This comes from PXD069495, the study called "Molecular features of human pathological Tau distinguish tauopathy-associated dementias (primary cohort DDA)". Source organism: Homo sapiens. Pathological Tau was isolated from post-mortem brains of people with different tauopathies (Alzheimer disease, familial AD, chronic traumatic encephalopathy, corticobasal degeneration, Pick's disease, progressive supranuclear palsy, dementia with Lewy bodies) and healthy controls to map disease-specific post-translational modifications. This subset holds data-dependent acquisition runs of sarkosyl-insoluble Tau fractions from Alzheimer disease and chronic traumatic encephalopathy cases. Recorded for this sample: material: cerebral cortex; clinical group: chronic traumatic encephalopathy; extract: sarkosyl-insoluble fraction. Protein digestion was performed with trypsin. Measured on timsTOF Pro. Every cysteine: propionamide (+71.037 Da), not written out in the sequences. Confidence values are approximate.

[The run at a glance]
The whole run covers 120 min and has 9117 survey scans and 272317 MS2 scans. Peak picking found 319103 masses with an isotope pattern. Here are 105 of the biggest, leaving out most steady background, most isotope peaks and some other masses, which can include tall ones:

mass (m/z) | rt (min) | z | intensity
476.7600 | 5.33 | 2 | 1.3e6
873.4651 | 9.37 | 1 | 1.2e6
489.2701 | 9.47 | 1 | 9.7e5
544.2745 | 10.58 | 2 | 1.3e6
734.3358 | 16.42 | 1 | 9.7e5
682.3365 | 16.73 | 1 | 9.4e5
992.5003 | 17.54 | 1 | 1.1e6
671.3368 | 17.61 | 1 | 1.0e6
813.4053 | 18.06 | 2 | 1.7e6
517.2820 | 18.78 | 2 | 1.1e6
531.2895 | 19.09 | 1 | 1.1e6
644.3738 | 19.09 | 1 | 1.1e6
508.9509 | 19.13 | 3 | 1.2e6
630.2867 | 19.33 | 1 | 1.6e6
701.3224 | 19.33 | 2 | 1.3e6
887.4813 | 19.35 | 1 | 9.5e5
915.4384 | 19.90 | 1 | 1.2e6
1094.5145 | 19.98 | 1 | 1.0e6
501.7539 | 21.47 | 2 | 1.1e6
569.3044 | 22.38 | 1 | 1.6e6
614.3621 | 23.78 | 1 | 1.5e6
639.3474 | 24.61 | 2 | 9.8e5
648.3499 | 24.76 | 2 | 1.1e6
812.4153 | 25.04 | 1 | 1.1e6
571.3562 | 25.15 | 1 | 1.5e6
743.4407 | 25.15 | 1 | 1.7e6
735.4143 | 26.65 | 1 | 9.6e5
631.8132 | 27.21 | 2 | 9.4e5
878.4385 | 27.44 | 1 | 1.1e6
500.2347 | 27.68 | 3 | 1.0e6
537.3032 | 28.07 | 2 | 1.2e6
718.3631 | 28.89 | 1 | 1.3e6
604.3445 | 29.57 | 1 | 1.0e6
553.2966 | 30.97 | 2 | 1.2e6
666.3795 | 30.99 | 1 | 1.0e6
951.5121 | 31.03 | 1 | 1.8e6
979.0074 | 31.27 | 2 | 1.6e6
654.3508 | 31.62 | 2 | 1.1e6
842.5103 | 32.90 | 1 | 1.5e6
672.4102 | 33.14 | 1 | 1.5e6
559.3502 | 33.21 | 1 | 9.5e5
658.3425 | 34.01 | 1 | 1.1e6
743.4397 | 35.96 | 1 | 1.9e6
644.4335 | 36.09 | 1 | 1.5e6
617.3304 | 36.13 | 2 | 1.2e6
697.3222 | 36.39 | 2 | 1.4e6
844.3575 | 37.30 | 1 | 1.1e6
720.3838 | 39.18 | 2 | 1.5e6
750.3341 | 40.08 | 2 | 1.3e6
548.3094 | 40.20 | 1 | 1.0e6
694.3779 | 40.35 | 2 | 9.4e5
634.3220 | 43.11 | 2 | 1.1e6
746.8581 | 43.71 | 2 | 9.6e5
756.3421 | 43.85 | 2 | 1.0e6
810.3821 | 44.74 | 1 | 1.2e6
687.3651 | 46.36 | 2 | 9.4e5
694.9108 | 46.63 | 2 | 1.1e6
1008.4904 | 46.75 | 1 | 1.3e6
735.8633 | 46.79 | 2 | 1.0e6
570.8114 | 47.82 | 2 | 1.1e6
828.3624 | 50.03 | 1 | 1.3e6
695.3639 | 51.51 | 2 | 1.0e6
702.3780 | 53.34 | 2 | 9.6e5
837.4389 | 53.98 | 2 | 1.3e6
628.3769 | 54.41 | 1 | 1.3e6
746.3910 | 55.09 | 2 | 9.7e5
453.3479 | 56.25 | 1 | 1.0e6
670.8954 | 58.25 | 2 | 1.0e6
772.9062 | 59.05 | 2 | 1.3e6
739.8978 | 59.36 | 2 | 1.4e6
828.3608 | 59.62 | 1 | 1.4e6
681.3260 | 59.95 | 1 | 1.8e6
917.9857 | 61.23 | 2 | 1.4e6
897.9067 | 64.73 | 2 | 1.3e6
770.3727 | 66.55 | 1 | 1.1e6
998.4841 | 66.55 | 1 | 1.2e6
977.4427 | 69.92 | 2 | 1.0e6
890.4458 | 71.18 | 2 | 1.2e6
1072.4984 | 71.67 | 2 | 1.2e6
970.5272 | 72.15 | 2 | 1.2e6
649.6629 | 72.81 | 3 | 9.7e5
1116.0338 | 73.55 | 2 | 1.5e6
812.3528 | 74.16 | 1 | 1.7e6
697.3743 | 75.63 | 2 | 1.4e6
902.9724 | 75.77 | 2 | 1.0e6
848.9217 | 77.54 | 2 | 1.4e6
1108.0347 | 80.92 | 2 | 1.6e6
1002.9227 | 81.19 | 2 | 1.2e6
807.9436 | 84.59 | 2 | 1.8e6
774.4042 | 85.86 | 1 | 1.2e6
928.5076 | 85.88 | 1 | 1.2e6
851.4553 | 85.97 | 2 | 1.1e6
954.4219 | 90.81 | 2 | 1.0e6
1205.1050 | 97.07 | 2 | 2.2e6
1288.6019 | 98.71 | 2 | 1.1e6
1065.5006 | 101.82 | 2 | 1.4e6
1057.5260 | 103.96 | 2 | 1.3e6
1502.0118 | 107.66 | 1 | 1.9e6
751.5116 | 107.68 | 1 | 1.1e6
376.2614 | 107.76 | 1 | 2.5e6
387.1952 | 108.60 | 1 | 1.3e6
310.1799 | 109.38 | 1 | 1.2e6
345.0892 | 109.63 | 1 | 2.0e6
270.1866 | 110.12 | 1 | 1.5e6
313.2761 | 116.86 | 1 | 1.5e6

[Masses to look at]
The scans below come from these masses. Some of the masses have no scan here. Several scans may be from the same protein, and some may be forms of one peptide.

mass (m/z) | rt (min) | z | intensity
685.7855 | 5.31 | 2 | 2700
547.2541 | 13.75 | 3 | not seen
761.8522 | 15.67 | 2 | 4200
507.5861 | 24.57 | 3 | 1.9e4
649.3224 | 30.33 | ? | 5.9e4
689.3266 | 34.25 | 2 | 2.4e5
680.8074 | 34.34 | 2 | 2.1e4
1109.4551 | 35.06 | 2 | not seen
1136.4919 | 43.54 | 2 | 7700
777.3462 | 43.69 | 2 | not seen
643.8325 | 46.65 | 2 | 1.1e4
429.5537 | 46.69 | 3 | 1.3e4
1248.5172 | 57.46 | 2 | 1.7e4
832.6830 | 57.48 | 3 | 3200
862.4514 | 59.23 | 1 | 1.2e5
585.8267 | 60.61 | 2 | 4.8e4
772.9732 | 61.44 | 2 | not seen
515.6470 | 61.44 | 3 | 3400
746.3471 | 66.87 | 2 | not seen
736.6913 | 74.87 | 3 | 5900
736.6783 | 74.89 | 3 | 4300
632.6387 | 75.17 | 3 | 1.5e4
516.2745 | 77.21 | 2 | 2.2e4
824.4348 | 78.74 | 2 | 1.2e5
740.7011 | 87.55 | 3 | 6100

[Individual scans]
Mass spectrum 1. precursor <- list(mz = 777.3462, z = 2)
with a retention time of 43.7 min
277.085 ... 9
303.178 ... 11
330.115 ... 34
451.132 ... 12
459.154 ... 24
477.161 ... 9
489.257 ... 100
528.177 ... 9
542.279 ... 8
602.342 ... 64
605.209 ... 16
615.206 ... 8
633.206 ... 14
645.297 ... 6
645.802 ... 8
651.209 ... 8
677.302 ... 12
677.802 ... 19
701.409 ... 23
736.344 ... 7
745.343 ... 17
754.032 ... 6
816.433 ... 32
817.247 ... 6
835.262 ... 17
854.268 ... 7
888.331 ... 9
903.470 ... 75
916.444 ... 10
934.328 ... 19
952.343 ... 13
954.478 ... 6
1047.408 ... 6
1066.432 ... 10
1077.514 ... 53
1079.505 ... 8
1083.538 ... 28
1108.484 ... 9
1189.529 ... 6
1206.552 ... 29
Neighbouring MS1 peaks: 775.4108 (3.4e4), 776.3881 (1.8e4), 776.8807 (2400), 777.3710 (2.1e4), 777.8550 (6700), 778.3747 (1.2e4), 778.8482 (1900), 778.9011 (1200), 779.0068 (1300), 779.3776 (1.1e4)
Best hit: EAM(+15.99)ECSDVIWQR, confident
Protein: LanC-like protein 2 (LANCL2, Q9NS86)
Peak assignments: {"y3+": 489.257, "y7+": 903.470, "y4+": 602.342, "y8+": 1077.514, "b3-H2O+": 330.115, "y6+": 816.433, "y9+": 1206.552, "b4-H2O+": 459.154, "y5+": 701.409, "y10++ iso1": 677.802, "b8-H2O+": 934.328, "b7-H2O+": 835.262, "precursor-CH4SO++": 745.343, "b5-H2O+": 633.206, "b8+": 952.343, "y10++": 677.302, "M(+15.99)EC internal": 451.132, "y2+": 303.178, "b4+": 477.161, "M(+15.99)E internal": 277.085, "b5+": 651.209, "y10-CH4SO++ iso1": 645.802, "b9-H2O+": 1047.408, "y10-CH4SO++": 645.297, "y9-NH3+": 1189.529}

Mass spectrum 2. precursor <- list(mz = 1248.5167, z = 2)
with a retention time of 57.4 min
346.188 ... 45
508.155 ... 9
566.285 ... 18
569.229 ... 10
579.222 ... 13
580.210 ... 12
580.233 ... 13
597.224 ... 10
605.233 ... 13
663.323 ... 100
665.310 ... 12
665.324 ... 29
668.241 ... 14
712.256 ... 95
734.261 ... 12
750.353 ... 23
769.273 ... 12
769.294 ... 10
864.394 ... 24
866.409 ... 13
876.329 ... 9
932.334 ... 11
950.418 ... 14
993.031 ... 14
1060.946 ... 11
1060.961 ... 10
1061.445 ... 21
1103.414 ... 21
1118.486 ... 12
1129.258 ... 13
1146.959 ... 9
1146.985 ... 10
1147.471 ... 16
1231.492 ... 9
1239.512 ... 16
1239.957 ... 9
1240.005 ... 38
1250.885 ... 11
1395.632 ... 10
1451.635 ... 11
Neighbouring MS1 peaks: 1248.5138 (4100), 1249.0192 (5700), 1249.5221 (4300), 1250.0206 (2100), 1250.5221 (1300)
Best hit: GFGDGYN(+0.98)GYGGGPGGGNFGGSPGYGGGR, probable
Protein: Heterogeneous nuclear ribonucleoproteins A2/B1 (HNRNPA2B1, P22626)
Peak assignments: {"y7+": 663.323, "b7+": 712.256, "y4+": 346.188, "precursor-NH3++": 1240.005, "y10+": 864.394, "y8+": 750.353, "b12+": 1103.414, "precursor-H2O++": 1239.512, "y22++": 950.418, "b6-H2O+": 579.222, "b8+": 769.273, "b9+": 932.334, "b6+": 597.224}

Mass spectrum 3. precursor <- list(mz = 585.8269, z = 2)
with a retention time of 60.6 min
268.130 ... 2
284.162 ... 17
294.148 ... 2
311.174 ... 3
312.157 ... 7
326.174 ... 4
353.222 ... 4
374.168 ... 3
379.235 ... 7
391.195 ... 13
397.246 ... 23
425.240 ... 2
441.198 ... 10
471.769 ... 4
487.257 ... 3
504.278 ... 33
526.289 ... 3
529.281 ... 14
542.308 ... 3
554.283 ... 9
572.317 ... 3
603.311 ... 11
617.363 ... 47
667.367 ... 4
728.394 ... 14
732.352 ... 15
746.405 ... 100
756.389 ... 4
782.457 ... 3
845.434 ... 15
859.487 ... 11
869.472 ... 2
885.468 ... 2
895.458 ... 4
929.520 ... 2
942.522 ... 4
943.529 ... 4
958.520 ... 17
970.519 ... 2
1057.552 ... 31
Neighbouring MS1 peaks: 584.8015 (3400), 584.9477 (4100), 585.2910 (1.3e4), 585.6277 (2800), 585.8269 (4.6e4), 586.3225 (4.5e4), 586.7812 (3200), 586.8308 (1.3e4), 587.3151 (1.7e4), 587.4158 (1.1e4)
Best hit: IDT(-18.01)IEIITDR, probable
Protein: Heterogeneous nuclear ribonucleoproteins A2/B1 (HNRNPA2B1, P22626)
Peak assignments: {"y6+": 746.405, "y5+": 617.363, "y4+": 504.278, "y9+": 1057.552, "a4+": 397.246, "a3+": 284.162, "y6-H2O+": 728.394, "y9++": 529.281, "y3+": 391.195, "y7+": 859.487, "DT(-18.01)IE internal": 441.198, "b5+": 554.283, "b3+": 312.157, "y8+ iso1": 943.529, "b6+": 667.367, "y8++": 471.769, "y8+": 942.522, "T(-18.01)IE internal": 326.174, "y3-NH3+": 374.168, "a5+": 526.289, "y4-NH3+": 487.257, "b3-H2O+": 294.148, "b4+": 425.240}

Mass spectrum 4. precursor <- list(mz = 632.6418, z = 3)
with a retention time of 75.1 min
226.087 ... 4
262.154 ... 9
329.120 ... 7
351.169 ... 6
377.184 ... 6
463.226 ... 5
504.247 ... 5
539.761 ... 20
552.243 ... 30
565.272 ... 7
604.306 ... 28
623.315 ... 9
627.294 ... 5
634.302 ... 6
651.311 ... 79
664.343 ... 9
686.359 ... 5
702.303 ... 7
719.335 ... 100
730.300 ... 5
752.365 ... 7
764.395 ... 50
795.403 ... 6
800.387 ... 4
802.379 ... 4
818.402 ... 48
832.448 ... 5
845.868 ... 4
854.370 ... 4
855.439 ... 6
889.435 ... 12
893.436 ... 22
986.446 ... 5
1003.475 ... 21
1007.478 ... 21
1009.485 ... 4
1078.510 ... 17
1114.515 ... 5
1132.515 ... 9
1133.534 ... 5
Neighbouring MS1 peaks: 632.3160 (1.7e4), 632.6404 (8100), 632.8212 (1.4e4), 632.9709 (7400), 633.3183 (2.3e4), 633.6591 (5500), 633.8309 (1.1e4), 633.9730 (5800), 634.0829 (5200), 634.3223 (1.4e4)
Best hit: HEGLDVIENAVDNLDSR, confident
Protein: SLIT-ROBO Rho GTPase-activating protein 3 (SRGAP3, O43295)
Peak assignments: {"y6+": 719.335, "b6+": 651.311, "b7+": 764.395, "y7+": 818.402, "b5+": 552.243, "y5+": 604.306, "b8+": 893.436, "b9+": 1007.478, "y9+": 1003.475, "b10++": 539.761, "b10+": 1078.510, "y8+": 889.435, "y11++": 623.315, "y2+": 262.154, "y10+": 1132.515, "y6-NH3+": 702.303, "y6-H2O++": 351.169, "y3+": 377.184, "y9-NH3+": 986.446, "y10-H2O+": 1114.515, "b9++": 504.247, "y7-H2O+": 800.387}

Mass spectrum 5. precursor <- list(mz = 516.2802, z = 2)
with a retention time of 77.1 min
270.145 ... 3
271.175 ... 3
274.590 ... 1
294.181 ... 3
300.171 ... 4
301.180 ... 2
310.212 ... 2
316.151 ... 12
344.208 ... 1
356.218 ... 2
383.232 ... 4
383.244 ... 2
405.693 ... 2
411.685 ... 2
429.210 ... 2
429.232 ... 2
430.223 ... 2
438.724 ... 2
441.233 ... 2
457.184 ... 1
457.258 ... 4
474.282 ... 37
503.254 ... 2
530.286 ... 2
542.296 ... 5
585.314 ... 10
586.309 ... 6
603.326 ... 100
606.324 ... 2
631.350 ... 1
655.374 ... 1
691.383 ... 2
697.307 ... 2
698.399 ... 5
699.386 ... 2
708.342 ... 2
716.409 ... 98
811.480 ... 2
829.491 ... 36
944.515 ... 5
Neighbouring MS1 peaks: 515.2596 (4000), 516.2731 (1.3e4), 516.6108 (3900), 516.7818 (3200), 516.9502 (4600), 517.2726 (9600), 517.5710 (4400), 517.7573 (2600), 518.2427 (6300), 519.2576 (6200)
Best hit: SDLIKHYR, likely
Protein: Zinc finger protein 436 (ZNF436, Q9C0F3), if the peptide is right
Peak assignments: {"y4+": 603.326, "y5+": 716.409, "y6+": 829.491, "y4-H2O+": 585.314, "y7+": 944.515, "y5-NH3+": 699.386, "b4+": 429.232}

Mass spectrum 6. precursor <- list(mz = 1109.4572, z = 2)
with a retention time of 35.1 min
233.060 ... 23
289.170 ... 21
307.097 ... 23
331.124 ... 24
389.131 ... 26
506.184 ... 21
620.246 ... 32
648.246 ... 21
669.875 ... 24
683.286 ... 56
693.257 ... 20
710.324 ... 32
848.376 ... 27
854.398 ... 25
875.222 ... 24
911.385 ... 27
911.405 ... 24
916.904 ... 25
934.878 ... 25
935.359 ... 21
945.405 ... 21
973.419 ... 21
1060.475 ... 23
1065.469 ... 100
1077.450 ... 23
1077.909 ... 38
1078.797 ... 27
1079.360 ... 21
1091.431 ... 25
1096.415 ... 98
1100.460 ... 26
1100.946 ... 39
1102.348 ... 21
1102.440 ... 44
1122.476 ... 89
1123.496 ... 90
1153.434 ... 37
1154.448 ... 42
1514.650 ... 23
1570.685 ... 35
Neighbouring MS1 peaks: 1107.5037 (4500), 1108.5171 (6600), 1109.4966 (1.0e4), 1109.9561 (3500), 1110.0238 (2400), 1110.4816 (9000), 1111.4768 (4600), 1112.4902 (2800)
Best hit: (+27.99)-NMGGPYGGGNYGPGGSGGSGGYGGR, unlikely
Protein: Heterogeneous nuclear ribonucleoproteins A2/B1 (HNRNPA2B1, P22626), if the peptide is right
Peak assignments: {"y13+": 1065.469, "b11+": 1096.415, "y14+": 1122.476, "precursor-NH3++": 1100.946, "b12+": 1153.434, "y19+": 1570.685, "a6+": 620.246, "y8+": 710.324, "precursor-H2O++": 1100.460, "y11+": 911.405, "b6+": 648.246}

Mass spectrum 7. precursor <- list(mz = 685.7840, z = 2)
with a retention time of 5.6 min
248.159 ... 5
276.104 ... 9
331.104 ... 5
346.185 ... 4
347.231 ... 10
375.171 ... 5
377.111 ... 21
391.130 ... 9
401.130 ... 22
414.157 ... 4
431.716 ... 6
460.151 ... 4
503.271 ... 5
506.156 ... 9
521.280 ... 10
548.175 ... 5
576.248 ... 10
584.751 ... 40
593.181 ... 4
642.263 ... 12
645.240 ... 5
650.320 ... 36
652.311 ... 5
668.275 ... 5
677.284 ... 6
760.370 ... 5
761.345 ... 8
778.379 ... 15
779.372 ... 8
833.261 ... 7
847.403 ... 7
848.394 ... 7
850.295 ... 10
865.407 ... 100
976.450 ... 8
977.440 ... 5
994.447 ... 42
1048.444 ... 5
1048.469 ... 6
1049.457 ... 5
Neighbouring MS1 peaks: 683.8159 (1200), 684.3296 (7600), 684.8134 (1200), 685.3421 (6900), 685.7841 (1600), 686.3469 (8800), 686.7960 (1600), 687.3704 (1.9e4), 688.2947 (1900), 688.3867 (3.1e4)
Best hit: SDCESQECVTK, confident
Protein: LanC-like protein 2 (LANCL2, Q9NS86)
Peak assignments: {"y7+": 865.407, "y8+": 994.447, "y9++": 584.751, "y5+": 650.320, "b3+": 377.111, "y6+": 778.379, "y10++": 642.263, "y4+": 521.280, "y9-NH3++": 576.248, "b7+": 850.295, "y3+": 347.231, "b4+": 506.156, "CES internal": 391.130, "y6-NH3+": 761.345, "y8-H2O+": 976.450, "b7-NH3+": 833.261, "y7-NH3+": 848.394, "y7-H2O+": 847.403, "y2+": 248.159, "y4-H2O+": 503.271, "y8-NH3+": 977.440, "CVT internal": 375.171, "y6-H2O+": 760.370, "b5+": 593.181}

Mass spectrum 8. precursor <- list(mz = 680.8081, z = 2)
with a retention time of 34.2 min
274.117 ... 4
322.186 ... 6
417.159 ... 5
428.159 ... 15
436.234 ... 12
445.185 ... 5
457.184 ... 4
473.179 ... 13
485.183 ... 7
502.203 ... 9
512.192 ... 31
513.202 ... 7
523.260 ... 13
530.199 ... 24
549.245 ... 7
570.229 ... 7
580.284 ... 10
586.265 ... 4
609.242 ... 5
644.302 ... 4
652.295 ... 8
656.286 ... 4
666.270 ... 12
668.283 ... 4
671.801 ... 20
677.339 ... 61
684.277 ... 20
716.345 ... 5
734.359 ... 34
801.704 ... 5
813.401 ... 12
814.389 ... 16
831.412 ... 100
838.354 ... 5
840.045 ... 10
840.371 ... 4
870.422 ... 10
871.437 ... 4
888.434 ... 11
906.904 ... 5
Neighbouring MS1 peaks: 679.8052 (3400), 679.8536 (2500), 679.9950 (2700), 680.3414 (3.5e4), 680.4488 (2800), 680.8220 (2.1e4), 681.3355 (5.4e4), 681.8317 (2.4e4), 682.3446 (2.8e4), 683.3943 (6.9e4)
Best hit: GGGGN(-17.03)FGPGPGSNFR, likely
Protein: Heterogeneous nuclear ribonucleoproteins A2/B1 (HNRNPA2B1, P22626), if the peptide is right
Peak assignments: {"y8+": 831.412, "y6+": 677.339, "y7+": 734.359, "b7-H2O+": 512.192, "b7+": 530.199, "precursor-H2O++": 671.801, "b9+": 684.277, "y8-NH3+": 814.389, "y4+": 523.260, "b6+": 473.179, "b9-H2O+": 666.270, "y3+": 436.234, "y8-H2O+": 813.401, "y9+": 888.434, "y9-H2O+": 870.422, "y5+": 580.284, "a7+": 502.203, "y14++": 652.295, "y2+": 322.186, "a6+": 445.185, "y7-H2O+": 716.345, "b8-H2O+": 609.242, "b11+": 838.354, "y12-H2O++": 586.265}

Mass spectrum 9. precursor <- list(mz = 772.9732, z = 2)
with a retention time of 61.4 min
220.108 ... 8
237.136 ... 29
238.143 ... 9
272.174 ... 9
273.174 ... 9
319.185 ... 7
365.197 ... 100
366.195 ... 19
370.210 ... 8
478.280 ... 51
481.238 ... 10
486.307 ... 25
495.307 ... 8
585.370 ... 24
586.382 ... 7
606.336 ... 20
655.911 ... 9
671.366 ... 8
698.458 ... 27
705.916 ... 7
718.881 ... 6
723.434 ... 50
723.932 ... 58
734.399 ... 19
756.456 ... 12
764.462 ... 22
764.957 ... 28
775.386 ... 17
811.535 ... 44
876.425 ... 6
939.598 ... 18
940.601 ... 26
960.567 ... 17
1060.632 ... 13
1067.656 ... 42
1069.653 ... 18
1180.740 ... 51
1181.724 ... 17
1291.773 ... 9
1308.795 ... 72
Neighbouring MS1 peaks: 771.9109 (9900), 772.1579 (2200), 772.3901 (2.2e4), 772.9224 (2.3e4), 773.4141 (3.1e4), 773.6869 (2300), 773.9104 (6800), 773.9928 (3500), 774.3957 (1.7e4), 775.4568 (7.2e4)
Best hit: VHQIQQILVTLPR, confident
Protein: SLIT-ROBO Rho GTPase-activating protein 3 (SRGAP3, O43295)
Peak assignments: {"b3+": 365.197, "y11+": 1308.795, "y12++ iso1": 723.932, "y10+": 1180.740, "b4+": 478.280, "y12++": 723.434, "y7+": 811.535, "y9+": 1067.656, "b2+": 237.136, "precursor-NH3++ iso1": 764.957, "y6+": 698.458, "y4+": 486.307, "y5+": 585.370, "precursor-NH3++": 764.462, "b5+": 606.336, "b6+": 734.399, "y8+": 939.598, "b8+": 960.567, "y2+": 272.174, "y11-NH3+": 1291.773, "QIQ internal": 370.210}

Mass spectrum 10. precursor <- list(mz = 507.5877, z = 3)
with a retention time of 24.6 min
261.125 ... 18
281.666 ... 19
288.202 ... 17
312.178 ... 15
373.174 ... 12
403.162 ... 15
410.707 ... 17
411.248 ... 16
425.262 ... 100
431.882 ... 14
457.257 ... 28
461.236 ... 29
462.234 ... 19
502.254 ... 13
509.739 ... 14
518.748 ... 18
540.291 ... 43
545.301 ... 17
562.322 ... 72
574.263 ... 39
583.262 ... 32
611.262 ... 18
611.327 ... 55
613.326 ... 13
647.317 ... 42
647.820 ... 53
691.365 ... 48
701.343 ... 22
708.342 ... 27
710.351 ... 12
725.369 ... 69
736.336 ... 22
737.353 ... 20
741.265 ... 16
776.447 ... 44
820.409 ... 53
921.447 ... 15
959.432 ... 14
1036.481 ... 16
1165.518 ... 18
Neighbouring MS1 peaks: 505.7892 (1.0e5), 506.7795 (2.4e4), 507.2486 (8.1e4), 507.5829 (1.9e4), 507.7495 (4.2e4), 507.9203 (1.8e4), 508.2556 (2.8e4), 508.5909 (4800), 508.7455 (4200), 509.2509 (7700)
Best hit: GGIKEDTEEHHLR, confident
Protein: Heterogeneous nuclear ribonucleoproteins A2/B1 (HNRNPA2B1, P22626) (or a close relative)
Peak assignments: {"y3+": 425.262, "y4+": 562.322, "y6+": 820.409, "y10++ iso1": 647.820, "y5+": 691.365, "y10++": 647.317, "y9-H2O++": 574.263, "y9++": 583.262, "y7++": 461.236, "b7+": 701.343, "y4++": 281.666, "y8++": 518.748, "y9+": 1165.518, "y2+": 288.202, "y4-NH3+": 545.301, "y6++": 410.707, "y8+": 1036.481, "y7+": 921.447, "y8-H2O++": 509.739, "b9+": 959.432, "KED internal": 373.174}

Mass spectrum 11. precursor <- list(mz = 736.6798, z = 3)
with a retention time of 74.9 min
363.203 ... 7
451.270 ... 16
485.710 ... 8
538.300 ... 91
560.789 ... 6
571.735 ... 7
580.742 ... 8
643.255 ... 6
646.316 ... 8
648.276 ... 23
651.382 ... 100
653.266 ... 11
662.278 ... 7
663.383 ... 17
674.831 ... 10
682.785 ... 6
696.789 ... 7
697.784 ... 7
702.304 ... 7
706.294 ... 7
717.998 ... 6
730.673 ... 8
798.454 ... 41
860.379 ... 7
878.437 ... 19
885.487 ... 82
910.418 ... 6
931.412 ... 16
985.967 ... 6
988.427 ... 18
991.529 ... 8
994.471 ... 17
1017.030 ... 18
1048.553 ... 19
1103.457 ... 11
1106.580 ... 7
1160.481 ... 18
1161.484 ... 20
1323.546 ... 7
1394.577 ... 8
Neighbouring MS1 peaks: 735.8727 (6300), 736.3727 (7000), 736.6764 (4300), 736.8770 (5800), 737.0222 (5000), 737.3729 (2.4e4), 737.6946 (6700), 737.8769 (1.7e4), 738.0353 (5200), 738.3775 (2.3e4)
Best hit: GYGICHGTAGN(+0.98)GYSFLSLYR, confident
Protein: LanC-like protein 2 (LANCL2, Q9NS86)
Peak assignments: {"y5+": 651.382, "y4+": 538.300, "y7+": 885.487, "y6+": 798.454, "b12+ iso1": 1161.484, "y8+": 1048.553, "b10+": 988.427, "b12+": 1160.481, "y18++": 994.471, "b9+": 931.412, "y3+": 451.270, "b11+": 1103.457, "b13-H2O++": 653.266, "y12++": 674.831, "b12++": 580.742, "precursor-H2O+++": 730.673, "b10-H2O++": 485.710, "b6+": 702.304, "b8+": 860.379, "b13+": 1323.546, "b14-H2O++": 696.789, "b12-H2O++": 571.735, "b13++": 662.278, "y18-NH3++": 985.967}

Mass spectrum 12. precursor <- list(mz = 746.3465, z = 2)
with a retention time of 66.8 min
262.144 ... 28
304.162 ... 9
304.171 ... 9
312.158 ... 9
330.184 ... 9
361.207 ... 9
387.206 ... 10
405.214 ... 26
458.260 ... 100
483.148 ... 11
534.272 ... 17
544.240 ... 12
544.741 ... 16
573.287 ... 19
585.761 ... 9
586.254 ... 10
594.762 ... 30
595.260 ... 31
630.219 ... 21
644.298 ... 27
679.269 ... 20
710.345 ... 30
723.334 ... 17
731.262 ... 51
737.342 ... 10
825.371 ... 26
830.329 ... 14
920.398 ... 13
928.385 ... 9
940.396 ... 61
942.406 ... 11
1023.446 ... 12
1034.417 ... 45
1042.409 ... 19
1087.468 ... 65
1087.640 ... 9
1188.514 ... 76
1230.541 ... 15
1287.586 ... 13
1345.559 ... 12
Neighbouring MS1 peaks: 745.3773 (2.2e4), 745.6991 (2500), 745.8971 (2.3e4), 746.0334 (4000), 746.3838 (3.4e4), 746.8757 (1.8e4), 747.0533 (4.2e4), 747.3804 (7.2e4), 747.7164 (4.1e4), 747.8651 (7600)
Best hit: GFVTFDDHDPVDK, confident
Protein: Heterogeneous nuclear ribonucleoproteins A2/B1 (HNRNPA2B1, P22626)
Peak assignments: {"y4+": 458.260, "y10+": 1188.514, "y9+": 1087.468, "y8+": 940.396, "b9+": 1034.417, "y10++ iso1": 595.260, "y10++": 594.762, "y6+": 710.345, "y2+": 262.144, "y11++": 644.298, "b4+": 405.214, "y7+": 825.371, "y5+": 573.287, "b5-H2O+": 534.272, "y9++ iso1": 544.741, "b11+": 1230.541, "y11+": 1287.586, "b12+": 1345.559, "y9++": 544.240, "DDHD internal": 483.148, "b4-H2O+": 387.206, "precursor-H2O++": 737.342, "y10-NH3++": 586.254, "b3+": 304.162, "y3+": 361.207, "y10-H2O++": 585.761}

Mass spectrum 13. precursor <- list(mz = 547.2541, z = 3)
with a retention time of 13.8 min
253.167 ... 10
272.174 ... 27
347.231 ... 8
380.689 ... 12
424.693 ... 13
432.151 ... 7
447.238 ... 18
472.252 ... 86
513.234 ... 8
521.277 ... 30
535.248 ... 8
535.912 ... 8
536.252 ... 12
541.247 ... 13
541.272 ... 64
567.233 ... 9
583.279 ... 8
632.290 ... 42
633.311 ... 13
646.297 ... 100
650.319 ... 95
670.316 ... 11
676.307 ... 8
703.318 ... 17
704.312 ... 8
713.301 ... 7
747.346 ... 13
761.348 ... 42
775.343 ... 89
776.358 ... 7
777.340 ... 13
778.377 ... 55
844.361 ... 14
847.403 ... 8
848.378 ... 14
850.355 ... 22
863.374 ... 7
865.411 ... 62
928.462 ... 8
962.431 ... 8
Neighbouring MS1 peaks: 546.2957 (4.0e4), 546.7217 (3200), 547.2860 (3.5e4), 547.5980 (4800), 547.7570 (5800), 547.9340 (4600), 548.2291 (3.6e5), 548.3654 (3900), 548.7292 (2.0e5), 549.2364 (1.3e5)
Compared with scan 7, the neutral mass is about 269.19 Da heavier. The peaks in common include that scan's y3+, y4+, y5+, y6+ and y7+. Moved by the same mass: scan 7's b3+ to 646.297 (b5+ here), b4+ to 775.343 (b6+ here).
Best hit: LRSDCESQECVTK, confident
Protein: LanC-like protein 2 (LANCL2, Q9NS86)
Peak assignments: {"b5+": 646.297, "y5+": 650.319, "b6+": 775.343, "b4+": 472.252, "y7+": 865.411, "y6+": 778.377, "y6-NH3+": 761.348, "y4+": 521.277, "y7-NH3+": 848.378, "b7-H2O+": 844.361, "precursor-H2O+++": 541.247, "y7-NH3++": 424.693, "a6+": 747.346, "y6-H2O++": 380.689, "b2-NH3+": 253.167, "y3+": 347.231, "y7-H2O+": 847.403}

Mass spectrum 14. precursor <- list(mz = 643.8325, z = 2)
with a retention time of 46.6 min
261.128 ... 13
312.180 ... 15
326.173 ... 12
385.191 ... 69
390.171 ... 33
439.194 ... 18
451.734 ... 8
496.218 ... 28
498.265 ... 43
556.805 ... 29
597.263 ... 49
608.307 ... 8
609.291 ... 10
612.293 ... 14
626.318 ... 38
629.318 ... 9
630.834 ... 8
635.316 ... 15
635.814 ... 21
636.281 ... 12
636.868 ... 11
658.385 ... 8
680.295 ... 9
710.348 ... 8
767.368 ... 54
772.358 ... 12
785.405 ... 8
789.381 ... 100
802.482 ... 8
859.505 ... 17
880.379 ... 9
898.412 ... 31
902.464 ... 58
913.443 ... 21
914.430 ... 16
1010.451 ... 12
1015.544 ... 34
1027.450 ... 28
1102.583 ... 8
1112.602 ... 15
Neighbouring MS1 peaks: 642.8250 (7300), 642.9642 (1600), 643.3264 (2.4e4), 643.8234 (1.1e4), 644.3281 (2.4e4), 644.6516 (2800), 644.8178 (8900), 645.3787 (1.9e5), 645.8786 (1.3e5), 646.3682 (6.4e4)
Best hit: CPLLYQWHR, confident
Protein: LanC-like protein 2 (LANCL2, Q9NS86)
Peak assignments: {"b3+": 385.191, "y6+": 902.464, "b4+": 498.265, "y4+": 626.318, "y7+": 1015.544, "y8++": 556.805, "precursor-NH3++ iso1": 635.814, "y8+": 1112.602, "precursor-NH3++": 635.316, "y2+": 312.180, "b6-NH3+": 772.358, "y4-NH3+": 609.291, "y4-H2O+": 608.307, "y6++": 451.734}

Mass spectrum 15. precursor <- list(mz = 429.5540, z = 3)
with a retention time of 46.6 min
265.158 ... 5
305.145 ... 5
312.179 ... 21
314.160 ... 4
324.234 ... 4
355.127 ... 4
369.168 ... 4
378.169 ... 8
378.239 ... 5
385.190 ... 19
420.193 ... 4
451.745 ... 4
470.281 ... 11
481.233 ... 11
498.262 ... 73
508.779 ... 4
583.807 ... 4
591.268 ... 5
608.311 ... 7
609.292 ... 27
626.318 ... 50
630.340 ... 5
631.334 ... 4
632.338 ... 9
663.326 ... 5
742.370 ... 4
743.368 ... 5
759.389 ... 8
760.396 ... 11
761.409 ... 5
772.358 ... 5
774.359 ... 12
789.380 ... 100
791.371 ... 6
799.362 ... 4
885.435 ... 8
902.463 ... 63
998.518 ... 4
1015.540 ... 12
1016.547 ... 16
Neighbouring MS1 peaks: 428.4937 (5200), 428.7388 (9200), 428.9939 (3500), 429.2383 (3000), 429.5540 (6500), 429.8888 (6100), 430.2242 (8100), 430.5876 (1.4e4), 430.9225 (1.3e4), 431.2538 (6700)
The same neutral mass as scan 14, in a different charge state and at about the same time. Recurring here: scan 14's b3+, y2+, y4+, y6+ and y7+.
Best hit: CPLLYQWHR, confident
Protein: LanC-like protein 2 (LANCL2, Q9NS86)
Peak assignments: {"y5+": 789.380, "y3+": 498.262, "y6+": 902.463, "y4+": 626.318, "y4-NH3+": 609.292, "y2+": 312.179, "b3+": 385.190, "y7+ iso1": 1016.547, "y7+": 1015.540, "y3-NH3+": 481.233, "y6-NH3+": 885.435, "y4-NH3++": 305.145, "y7-NH3+": 998.518}

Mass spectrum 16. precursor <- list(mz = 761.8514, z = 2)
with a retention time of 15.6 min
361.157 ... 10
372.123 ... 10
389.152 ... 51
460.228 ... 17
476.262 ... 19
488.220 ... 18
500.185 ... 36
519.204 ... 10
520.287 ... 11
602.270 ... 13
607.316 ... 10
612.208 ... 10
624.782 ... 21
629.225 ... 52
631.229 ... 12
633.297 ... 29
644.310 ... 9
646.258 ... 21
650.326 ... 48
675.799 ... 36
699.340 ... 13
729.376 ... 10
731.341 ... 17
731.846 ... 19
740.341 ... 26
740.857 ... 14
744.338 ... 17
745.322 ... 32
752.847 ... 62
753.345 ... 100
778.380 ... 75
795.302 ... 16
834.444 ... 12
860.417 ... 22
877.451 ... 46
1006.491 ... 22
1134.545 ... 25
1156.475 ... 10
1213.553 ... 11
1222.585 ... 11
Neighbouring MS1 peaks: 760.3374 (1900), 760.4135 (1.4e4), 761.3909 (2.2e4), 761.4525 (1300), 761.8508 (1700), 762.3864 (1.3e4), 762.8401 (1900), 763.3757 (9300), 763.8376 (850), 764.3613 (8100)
Best hit: QEMQEVQSSR(+0.98)SGR, probable
Protein: Heterogeneous nuclear ribonucleoproteins A2/B1 (HNRNPA2B1, P22626)
Peak assignments: {"precursor-NH3++": 753.345, "y7+": 778.380, "precursor-H2O++": 752.847, "b5-NH3+": 629.225, "b3+": 389.152, "y6+": 650.326, "y8+": 877.451, "b4-NH3+": 500.185, "b6+": 745.322, "y11++": 633.297, "y10+": 1134.545, "y9+": 1006.491, "y8-NH3+": 860.417, "b5+": 646.258, "y11-NH3++": 624.782, "y4+": 476.262, "MQEV internal": 488.220, "a3+": 361.157, "b3-NH3+": 372.123}

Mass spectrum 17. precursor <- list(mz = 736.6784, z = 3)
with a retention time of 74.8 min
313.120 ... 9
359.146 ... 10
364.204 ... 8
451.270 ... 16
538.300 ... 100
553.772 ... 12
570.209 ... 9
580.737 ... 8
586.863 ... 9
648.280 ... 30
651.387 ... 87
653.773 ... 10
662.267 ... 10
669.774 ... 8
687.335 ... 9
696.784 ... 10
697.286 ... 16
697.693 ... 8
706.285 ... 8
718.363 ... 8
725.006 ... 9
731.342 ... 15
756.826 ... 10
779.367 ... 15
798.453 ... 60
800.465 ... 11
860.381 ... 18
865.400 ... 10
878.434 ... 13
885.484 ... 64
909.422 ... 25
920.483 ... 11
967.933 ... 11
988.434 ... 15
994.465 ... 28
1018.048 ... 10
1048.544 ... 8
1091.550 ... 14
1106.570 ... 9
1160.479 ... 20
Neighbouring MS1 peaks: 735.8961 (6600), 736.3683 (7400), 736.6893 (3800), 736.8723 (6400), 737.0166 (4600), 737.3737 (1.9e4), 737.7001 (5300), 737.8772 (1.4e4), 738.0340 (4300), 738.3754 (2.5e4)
Same precursor as scan 11 and at about the same time. Recurring here: scan 11's b13++, y3+, y4+, y5+, y6+, y7+, y8+ and y18++.
Best hit: GYGICHGTAGN(+0.98)GYSFLSLYR, probable
Protein: LanC-like protein 2 (LANCL2, Q9NS86)
Peak assignments: {"y4+": 538.300, "y5+": 651.387, "y7+": 885.484, "y6+": 798.453, "y18++": 994.465, "y16++": 909.422, "b12+": 1160.479, "b8+": 860.381, "b14-NH3++": 697.286, "y3+": 451.270, "b10+": 988.434, "b14-H2O++": 696.784, "b13-NH3++": 653.773, "b13++": 662.267, "y8+": 1048.544, "b12++": 580.737}

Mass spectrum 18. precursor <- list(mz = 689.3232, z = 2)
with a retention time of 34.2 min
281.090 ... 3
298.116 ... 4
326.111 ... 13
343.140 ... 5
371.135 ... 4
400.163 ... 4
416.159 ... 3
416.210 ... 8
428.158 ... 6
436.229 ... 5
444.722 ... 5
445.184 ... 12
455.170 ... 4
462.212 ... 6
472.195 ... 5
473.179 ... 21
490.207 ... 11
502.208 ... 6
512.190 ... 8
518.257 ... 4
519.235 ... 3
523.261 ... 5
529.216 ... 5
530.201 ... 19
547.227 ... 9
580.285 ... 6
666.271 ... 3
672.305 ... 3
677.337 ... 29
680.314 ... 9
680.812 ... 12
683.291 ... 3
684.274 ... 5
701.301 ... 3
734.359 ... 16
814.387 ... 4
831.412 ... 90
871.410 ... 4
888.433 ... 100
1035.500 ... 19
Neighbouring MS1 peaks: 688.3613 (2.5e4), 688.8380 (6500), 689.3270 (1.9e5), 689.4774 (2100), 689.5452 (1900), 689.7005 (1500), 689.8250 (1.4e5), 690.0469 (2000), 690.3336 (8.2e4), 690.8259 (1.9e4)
Best hit: GGGGNFGPGPGSNFR, confident
Protein: Heterogeneous nuclear ribonucleoproteins A2/B1 (HNRNPA2B1, P22626)
Peak assignments: {"y9+": 888.433, "y8+": 831.412, "y6+": 677.337, "b6-NH3+": 473.179, "b7-NH3+": 530.201, "y10+": 1035.500, "y7+": 734.359, "b5-NH3+": 326.111, "precursor-NH3++": 680.812, "b6+": 490.207, "b7+": 547.227, "precursor-H2O++": 680.314, "y8++": 416.210, "y5+": 580.285, "a6+": 462.212, "b7-H2O+": 529.216, "y9++": 444.722, "y3+": 436.229, "b5+": 343.140, "b9-NH3+": 684.274, "y4+": 523.261, "b6-H2O+": 472.195, "y8-NH3+": 814.387, "y9-NH3+": 871.410, "y10++": 518.257, "b9+": 701.301, "b9-H2O+": 683.291, "a7+": 519.235}

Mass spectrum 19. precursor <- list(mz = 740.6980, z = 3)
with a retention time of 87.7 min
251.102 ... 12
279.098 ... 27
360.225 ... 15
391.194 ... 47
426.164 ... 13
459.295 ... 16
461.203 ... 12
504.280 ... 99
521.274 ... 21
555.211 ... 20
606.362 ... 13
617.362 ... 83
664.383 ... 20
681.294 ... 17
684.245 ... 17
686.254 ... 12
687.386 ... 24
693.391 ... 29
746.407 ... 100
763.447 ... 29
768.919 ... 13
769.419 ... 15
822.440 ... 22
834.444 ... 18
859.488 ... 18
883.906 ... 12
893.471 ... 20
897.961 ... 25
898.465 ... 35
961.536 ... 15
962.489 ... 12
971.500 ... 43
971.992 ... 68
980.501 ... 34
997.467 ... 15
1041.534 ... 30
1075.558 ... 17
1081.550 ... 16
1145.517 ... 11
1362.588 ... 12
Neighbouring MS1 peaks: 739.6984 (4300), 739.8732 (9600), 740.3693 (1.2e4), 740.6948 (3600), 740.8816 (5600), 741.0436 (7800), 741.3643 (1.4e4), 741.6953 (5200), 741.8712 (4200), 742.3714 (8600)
Compared with scan 3, the neutral mass is about 1049.43 Da heavier. Shared peaks include that scan's y3+, y4+, y5+, y6+ and y7+.
Best hit: DYFEEYGKIDTIEIITDR, confident
Protein: Heterogeneous nuclear ribonucleoproteins A2/B1 (HNRNPA2B1, P22626)
Peak assignments: {"y6+": 746.407, "y4+": 504.280, "y5+": 617.362, "y3+": 391.194, "y16++": 971.500, "y15++ iso1": 898.465, "b2+": 279.098, "y15++": 897.961, "y12++": 687.386, "b4+": 555.211, "y7+": 859.488, "y9+": 1075.558, "b11++": 681.294, "b5+": 684.245, "y13++ iso1": 769.419, "b3+": 426.164, "y13++": 768.919, "a2+": 251.102, "y16-H2O++": 962.489, "b9+": 1145.517}
Likely also present: GTHGVIVVYDVTSAESFVNVK (3+), giving y3+ 360.225, y4+ 459.295, y5+ 606.362, b7+ 664.383, y6+ 693.391, b8+ 763.447, y7+ 822.440, y8+ 893.471, y9+ 980.501, b10+ 1041.534, y10+ 1081.550

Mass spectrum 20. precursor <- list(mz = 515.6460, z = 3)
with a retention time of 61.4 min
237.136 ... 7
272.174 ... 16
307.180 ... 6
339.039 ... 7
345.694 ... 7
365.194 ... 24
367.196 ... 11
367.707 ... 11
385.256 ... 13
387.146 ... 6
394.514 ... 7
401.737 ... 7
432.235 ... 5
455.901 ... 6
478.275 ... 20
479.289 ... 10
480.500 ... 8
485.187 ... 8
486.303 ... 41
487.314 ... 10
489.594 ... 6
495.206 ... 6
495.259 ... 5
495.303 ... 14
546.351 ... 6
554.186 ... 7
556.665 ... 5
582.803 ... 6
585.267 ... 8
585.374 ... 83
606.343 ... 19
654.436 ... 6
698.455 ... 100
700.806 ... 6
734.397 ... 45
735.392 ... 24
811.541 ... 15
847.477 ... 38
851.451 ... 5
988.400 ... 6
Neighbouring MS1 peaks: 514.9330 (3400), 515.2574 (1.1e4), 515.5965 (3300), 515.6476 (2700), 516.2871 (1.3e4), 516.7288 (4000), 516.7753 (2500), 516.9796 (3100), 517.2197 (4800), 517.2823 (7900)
The same neutral mass as scan 9, in a different charge state and at about the same time. Shared peaks include scan 9's b4+, b5+, b6+, y2+, y4+, y5+, y6+ and y7+.
Best hit: VHQIQQILVTLPR, confident
Protein: SLIT-ROBO Rho GTPase-activating protein 3 (SRGAP3, O43295)
Peak assignments: {"y6+": 698.455, "y5+": 585.374, "b6+": 734.397, "y4+": 486.303, "b7+": 847.477, "b3+": 365.194, "b4+": 478.275, "b5+": 606.343, "y2+": 272.174, "y7+": 811.541, "y3+": 385.256, "b6++": 367.707, "b2+": 237.136}

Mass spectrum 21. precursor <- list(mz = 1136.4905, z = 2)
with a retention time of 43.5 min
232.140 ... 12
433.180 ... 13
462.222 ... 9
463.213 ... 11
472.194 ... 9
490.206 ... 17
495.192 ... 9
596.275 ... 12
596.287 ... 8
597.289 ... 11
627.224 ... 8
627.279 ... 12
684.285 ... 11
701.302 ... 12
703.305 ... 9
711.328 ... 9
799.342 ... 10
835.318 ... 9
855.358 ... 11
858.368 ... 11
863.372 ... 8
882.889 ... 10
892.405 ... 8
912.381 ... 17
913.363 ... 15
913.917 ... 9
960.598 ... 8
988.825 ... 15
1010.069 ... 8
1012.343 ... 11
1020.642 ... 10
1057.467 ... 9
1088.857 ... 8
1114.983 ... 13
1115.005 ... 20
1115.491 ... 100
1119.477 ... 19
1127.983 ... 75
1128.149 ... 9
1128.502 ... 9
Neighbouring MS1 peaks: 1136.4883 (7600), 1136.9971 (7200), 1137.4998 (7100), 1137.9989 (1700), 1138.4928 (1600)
Best hit: GGGGNFGPGPGSN(+0.98)FRGGSDGYGSGR, unlikely or GGGGNFGPGPGSNFR(+0.98)GGSDGYGSGR, unlikely
Localization is not certain.
Protein: Heterogeneous nuclear ribonucleoproteins A2/B1 (HNRNPA2B1, P22626), if the peptide is right
Peak assignments, assuming the first: {"precursor-NH3++": 1127.983, "y10+": 912.381, "b6+": 490.206, "y2+": 232.140, "y6+": 596.275, "b9+": 701.302, "b9-NH3+": 684.285, "b20-H2O++": 858.368, "b11+": 855.358, "y19-H2O++": 882.889, "b6-H2O+": 472.194, "y18++": 863.372}

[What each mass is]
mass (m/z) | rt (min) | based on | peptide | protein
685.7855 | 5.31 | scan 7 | SDCESQECVTK | LANCL2
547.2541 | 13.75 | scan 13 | LRSDCESQECVTK | LANCL2
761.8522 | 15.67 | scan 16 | QEMQEVQSSR(+0.98)SGR | HNRNPA2B1
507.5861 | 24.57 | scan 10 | GGIKEDTEEHHLR | HNRNPA2B1 (or a close relative)
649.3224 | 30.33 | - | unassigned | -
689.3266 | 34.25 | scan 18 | GGGGNFGPGPGSNFR | HNRNPA2B1
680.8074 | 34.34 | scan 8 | GGGGN(-17.03)FGPGPGSNFR (uncertain) | HNRNPA2B1, if the peptide is right
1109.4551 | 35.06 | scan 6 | (+27.99)-NMGGPYGGGNYGPGGSGGSGGYGGR (only a guess) | HNRNPA2B1, if the peptide is right
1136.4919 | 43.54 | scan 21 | GGGGNFGPGPGSN(+0.98)FRGGSDGYGSGR (only a guess) | HNRNPA2B1, if the peptide is right
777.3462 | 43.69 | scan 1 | EAM(+15.99)ECSDVIWQR | LANCL2
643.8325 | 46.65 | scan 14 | CPLLYQWHR | LANCL2
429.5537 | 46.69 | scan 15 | CPLLYQWHR | LANCL2
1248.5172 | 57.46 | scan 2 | GFGDGYN(+0.98)GYGGGPGGGNFGGSPGYGGGR | HNRNPA2B1
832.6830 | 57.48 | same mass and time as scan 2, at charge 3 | GFGDGYN(+0.98)GYGGGPGGGNFGGSPGYGGGR | HNRNPA2B1
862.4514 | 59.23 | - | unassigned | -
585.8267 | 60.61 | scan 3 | IDT(-18.01)IEIITDR | HNRNPA2B1
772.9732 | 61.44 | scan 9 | VHQIQQILVTLPR | SRGAP3
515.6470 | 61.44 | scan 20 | VHQIQQILVTLPR | SRGAP3
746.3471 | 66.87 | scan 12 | GFVTFDDHDPVDK | HNRNPA2B1
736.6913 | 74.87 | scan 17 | GYGICHGTAGN(+0.98)GYSFLSLYR | LANCL2
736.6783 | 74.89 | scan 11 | GYGICHGTAGN(+0.98)GYSFLSLYR | LANCL2
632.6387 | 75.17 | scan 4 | HEGLDVIENAVDNLDSR | SRGAP3
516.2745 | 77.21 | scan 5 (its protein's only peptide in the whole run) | SDLIKHYR (uncertain) | ZNF436, if the peptide is right (rests on one peptide)
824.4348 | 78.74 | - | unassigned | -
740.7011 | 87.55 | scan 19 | DYFEEYGKIDTIEIITDR | HNRNPA2B1

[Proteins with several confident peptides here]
- Scans 1, 7, 11, 13, 14, 15 and 17: 5 peptides of LanC-like protein 2 (LANCL2, Q9NS86). These scans cover residues 165-177, 248-256, 346-357 and 363-382 of its 450 residues.
- Scans 2, 3, 10, 12, 16, 18 and 19: 7 peptides of Heterogeneous nuclear ribonucleoproteins A2/B1 (HNRNPA2B1, P22626). These scans cover residues 117-147, 156-168, 191-203, 214-228 and 239-266 of its 353 residues. 1 of the peptides could also come from a close relative. Scans 6, 8 and 21 may belong here too.
- Scans 4, 9 and 20: 2 peptides of SLIT-ROBO Rho GTPase-activating protein 3 (SRGAP3, O43295). These scans cover residues 296-312 and 613-625 of its 1099 residues.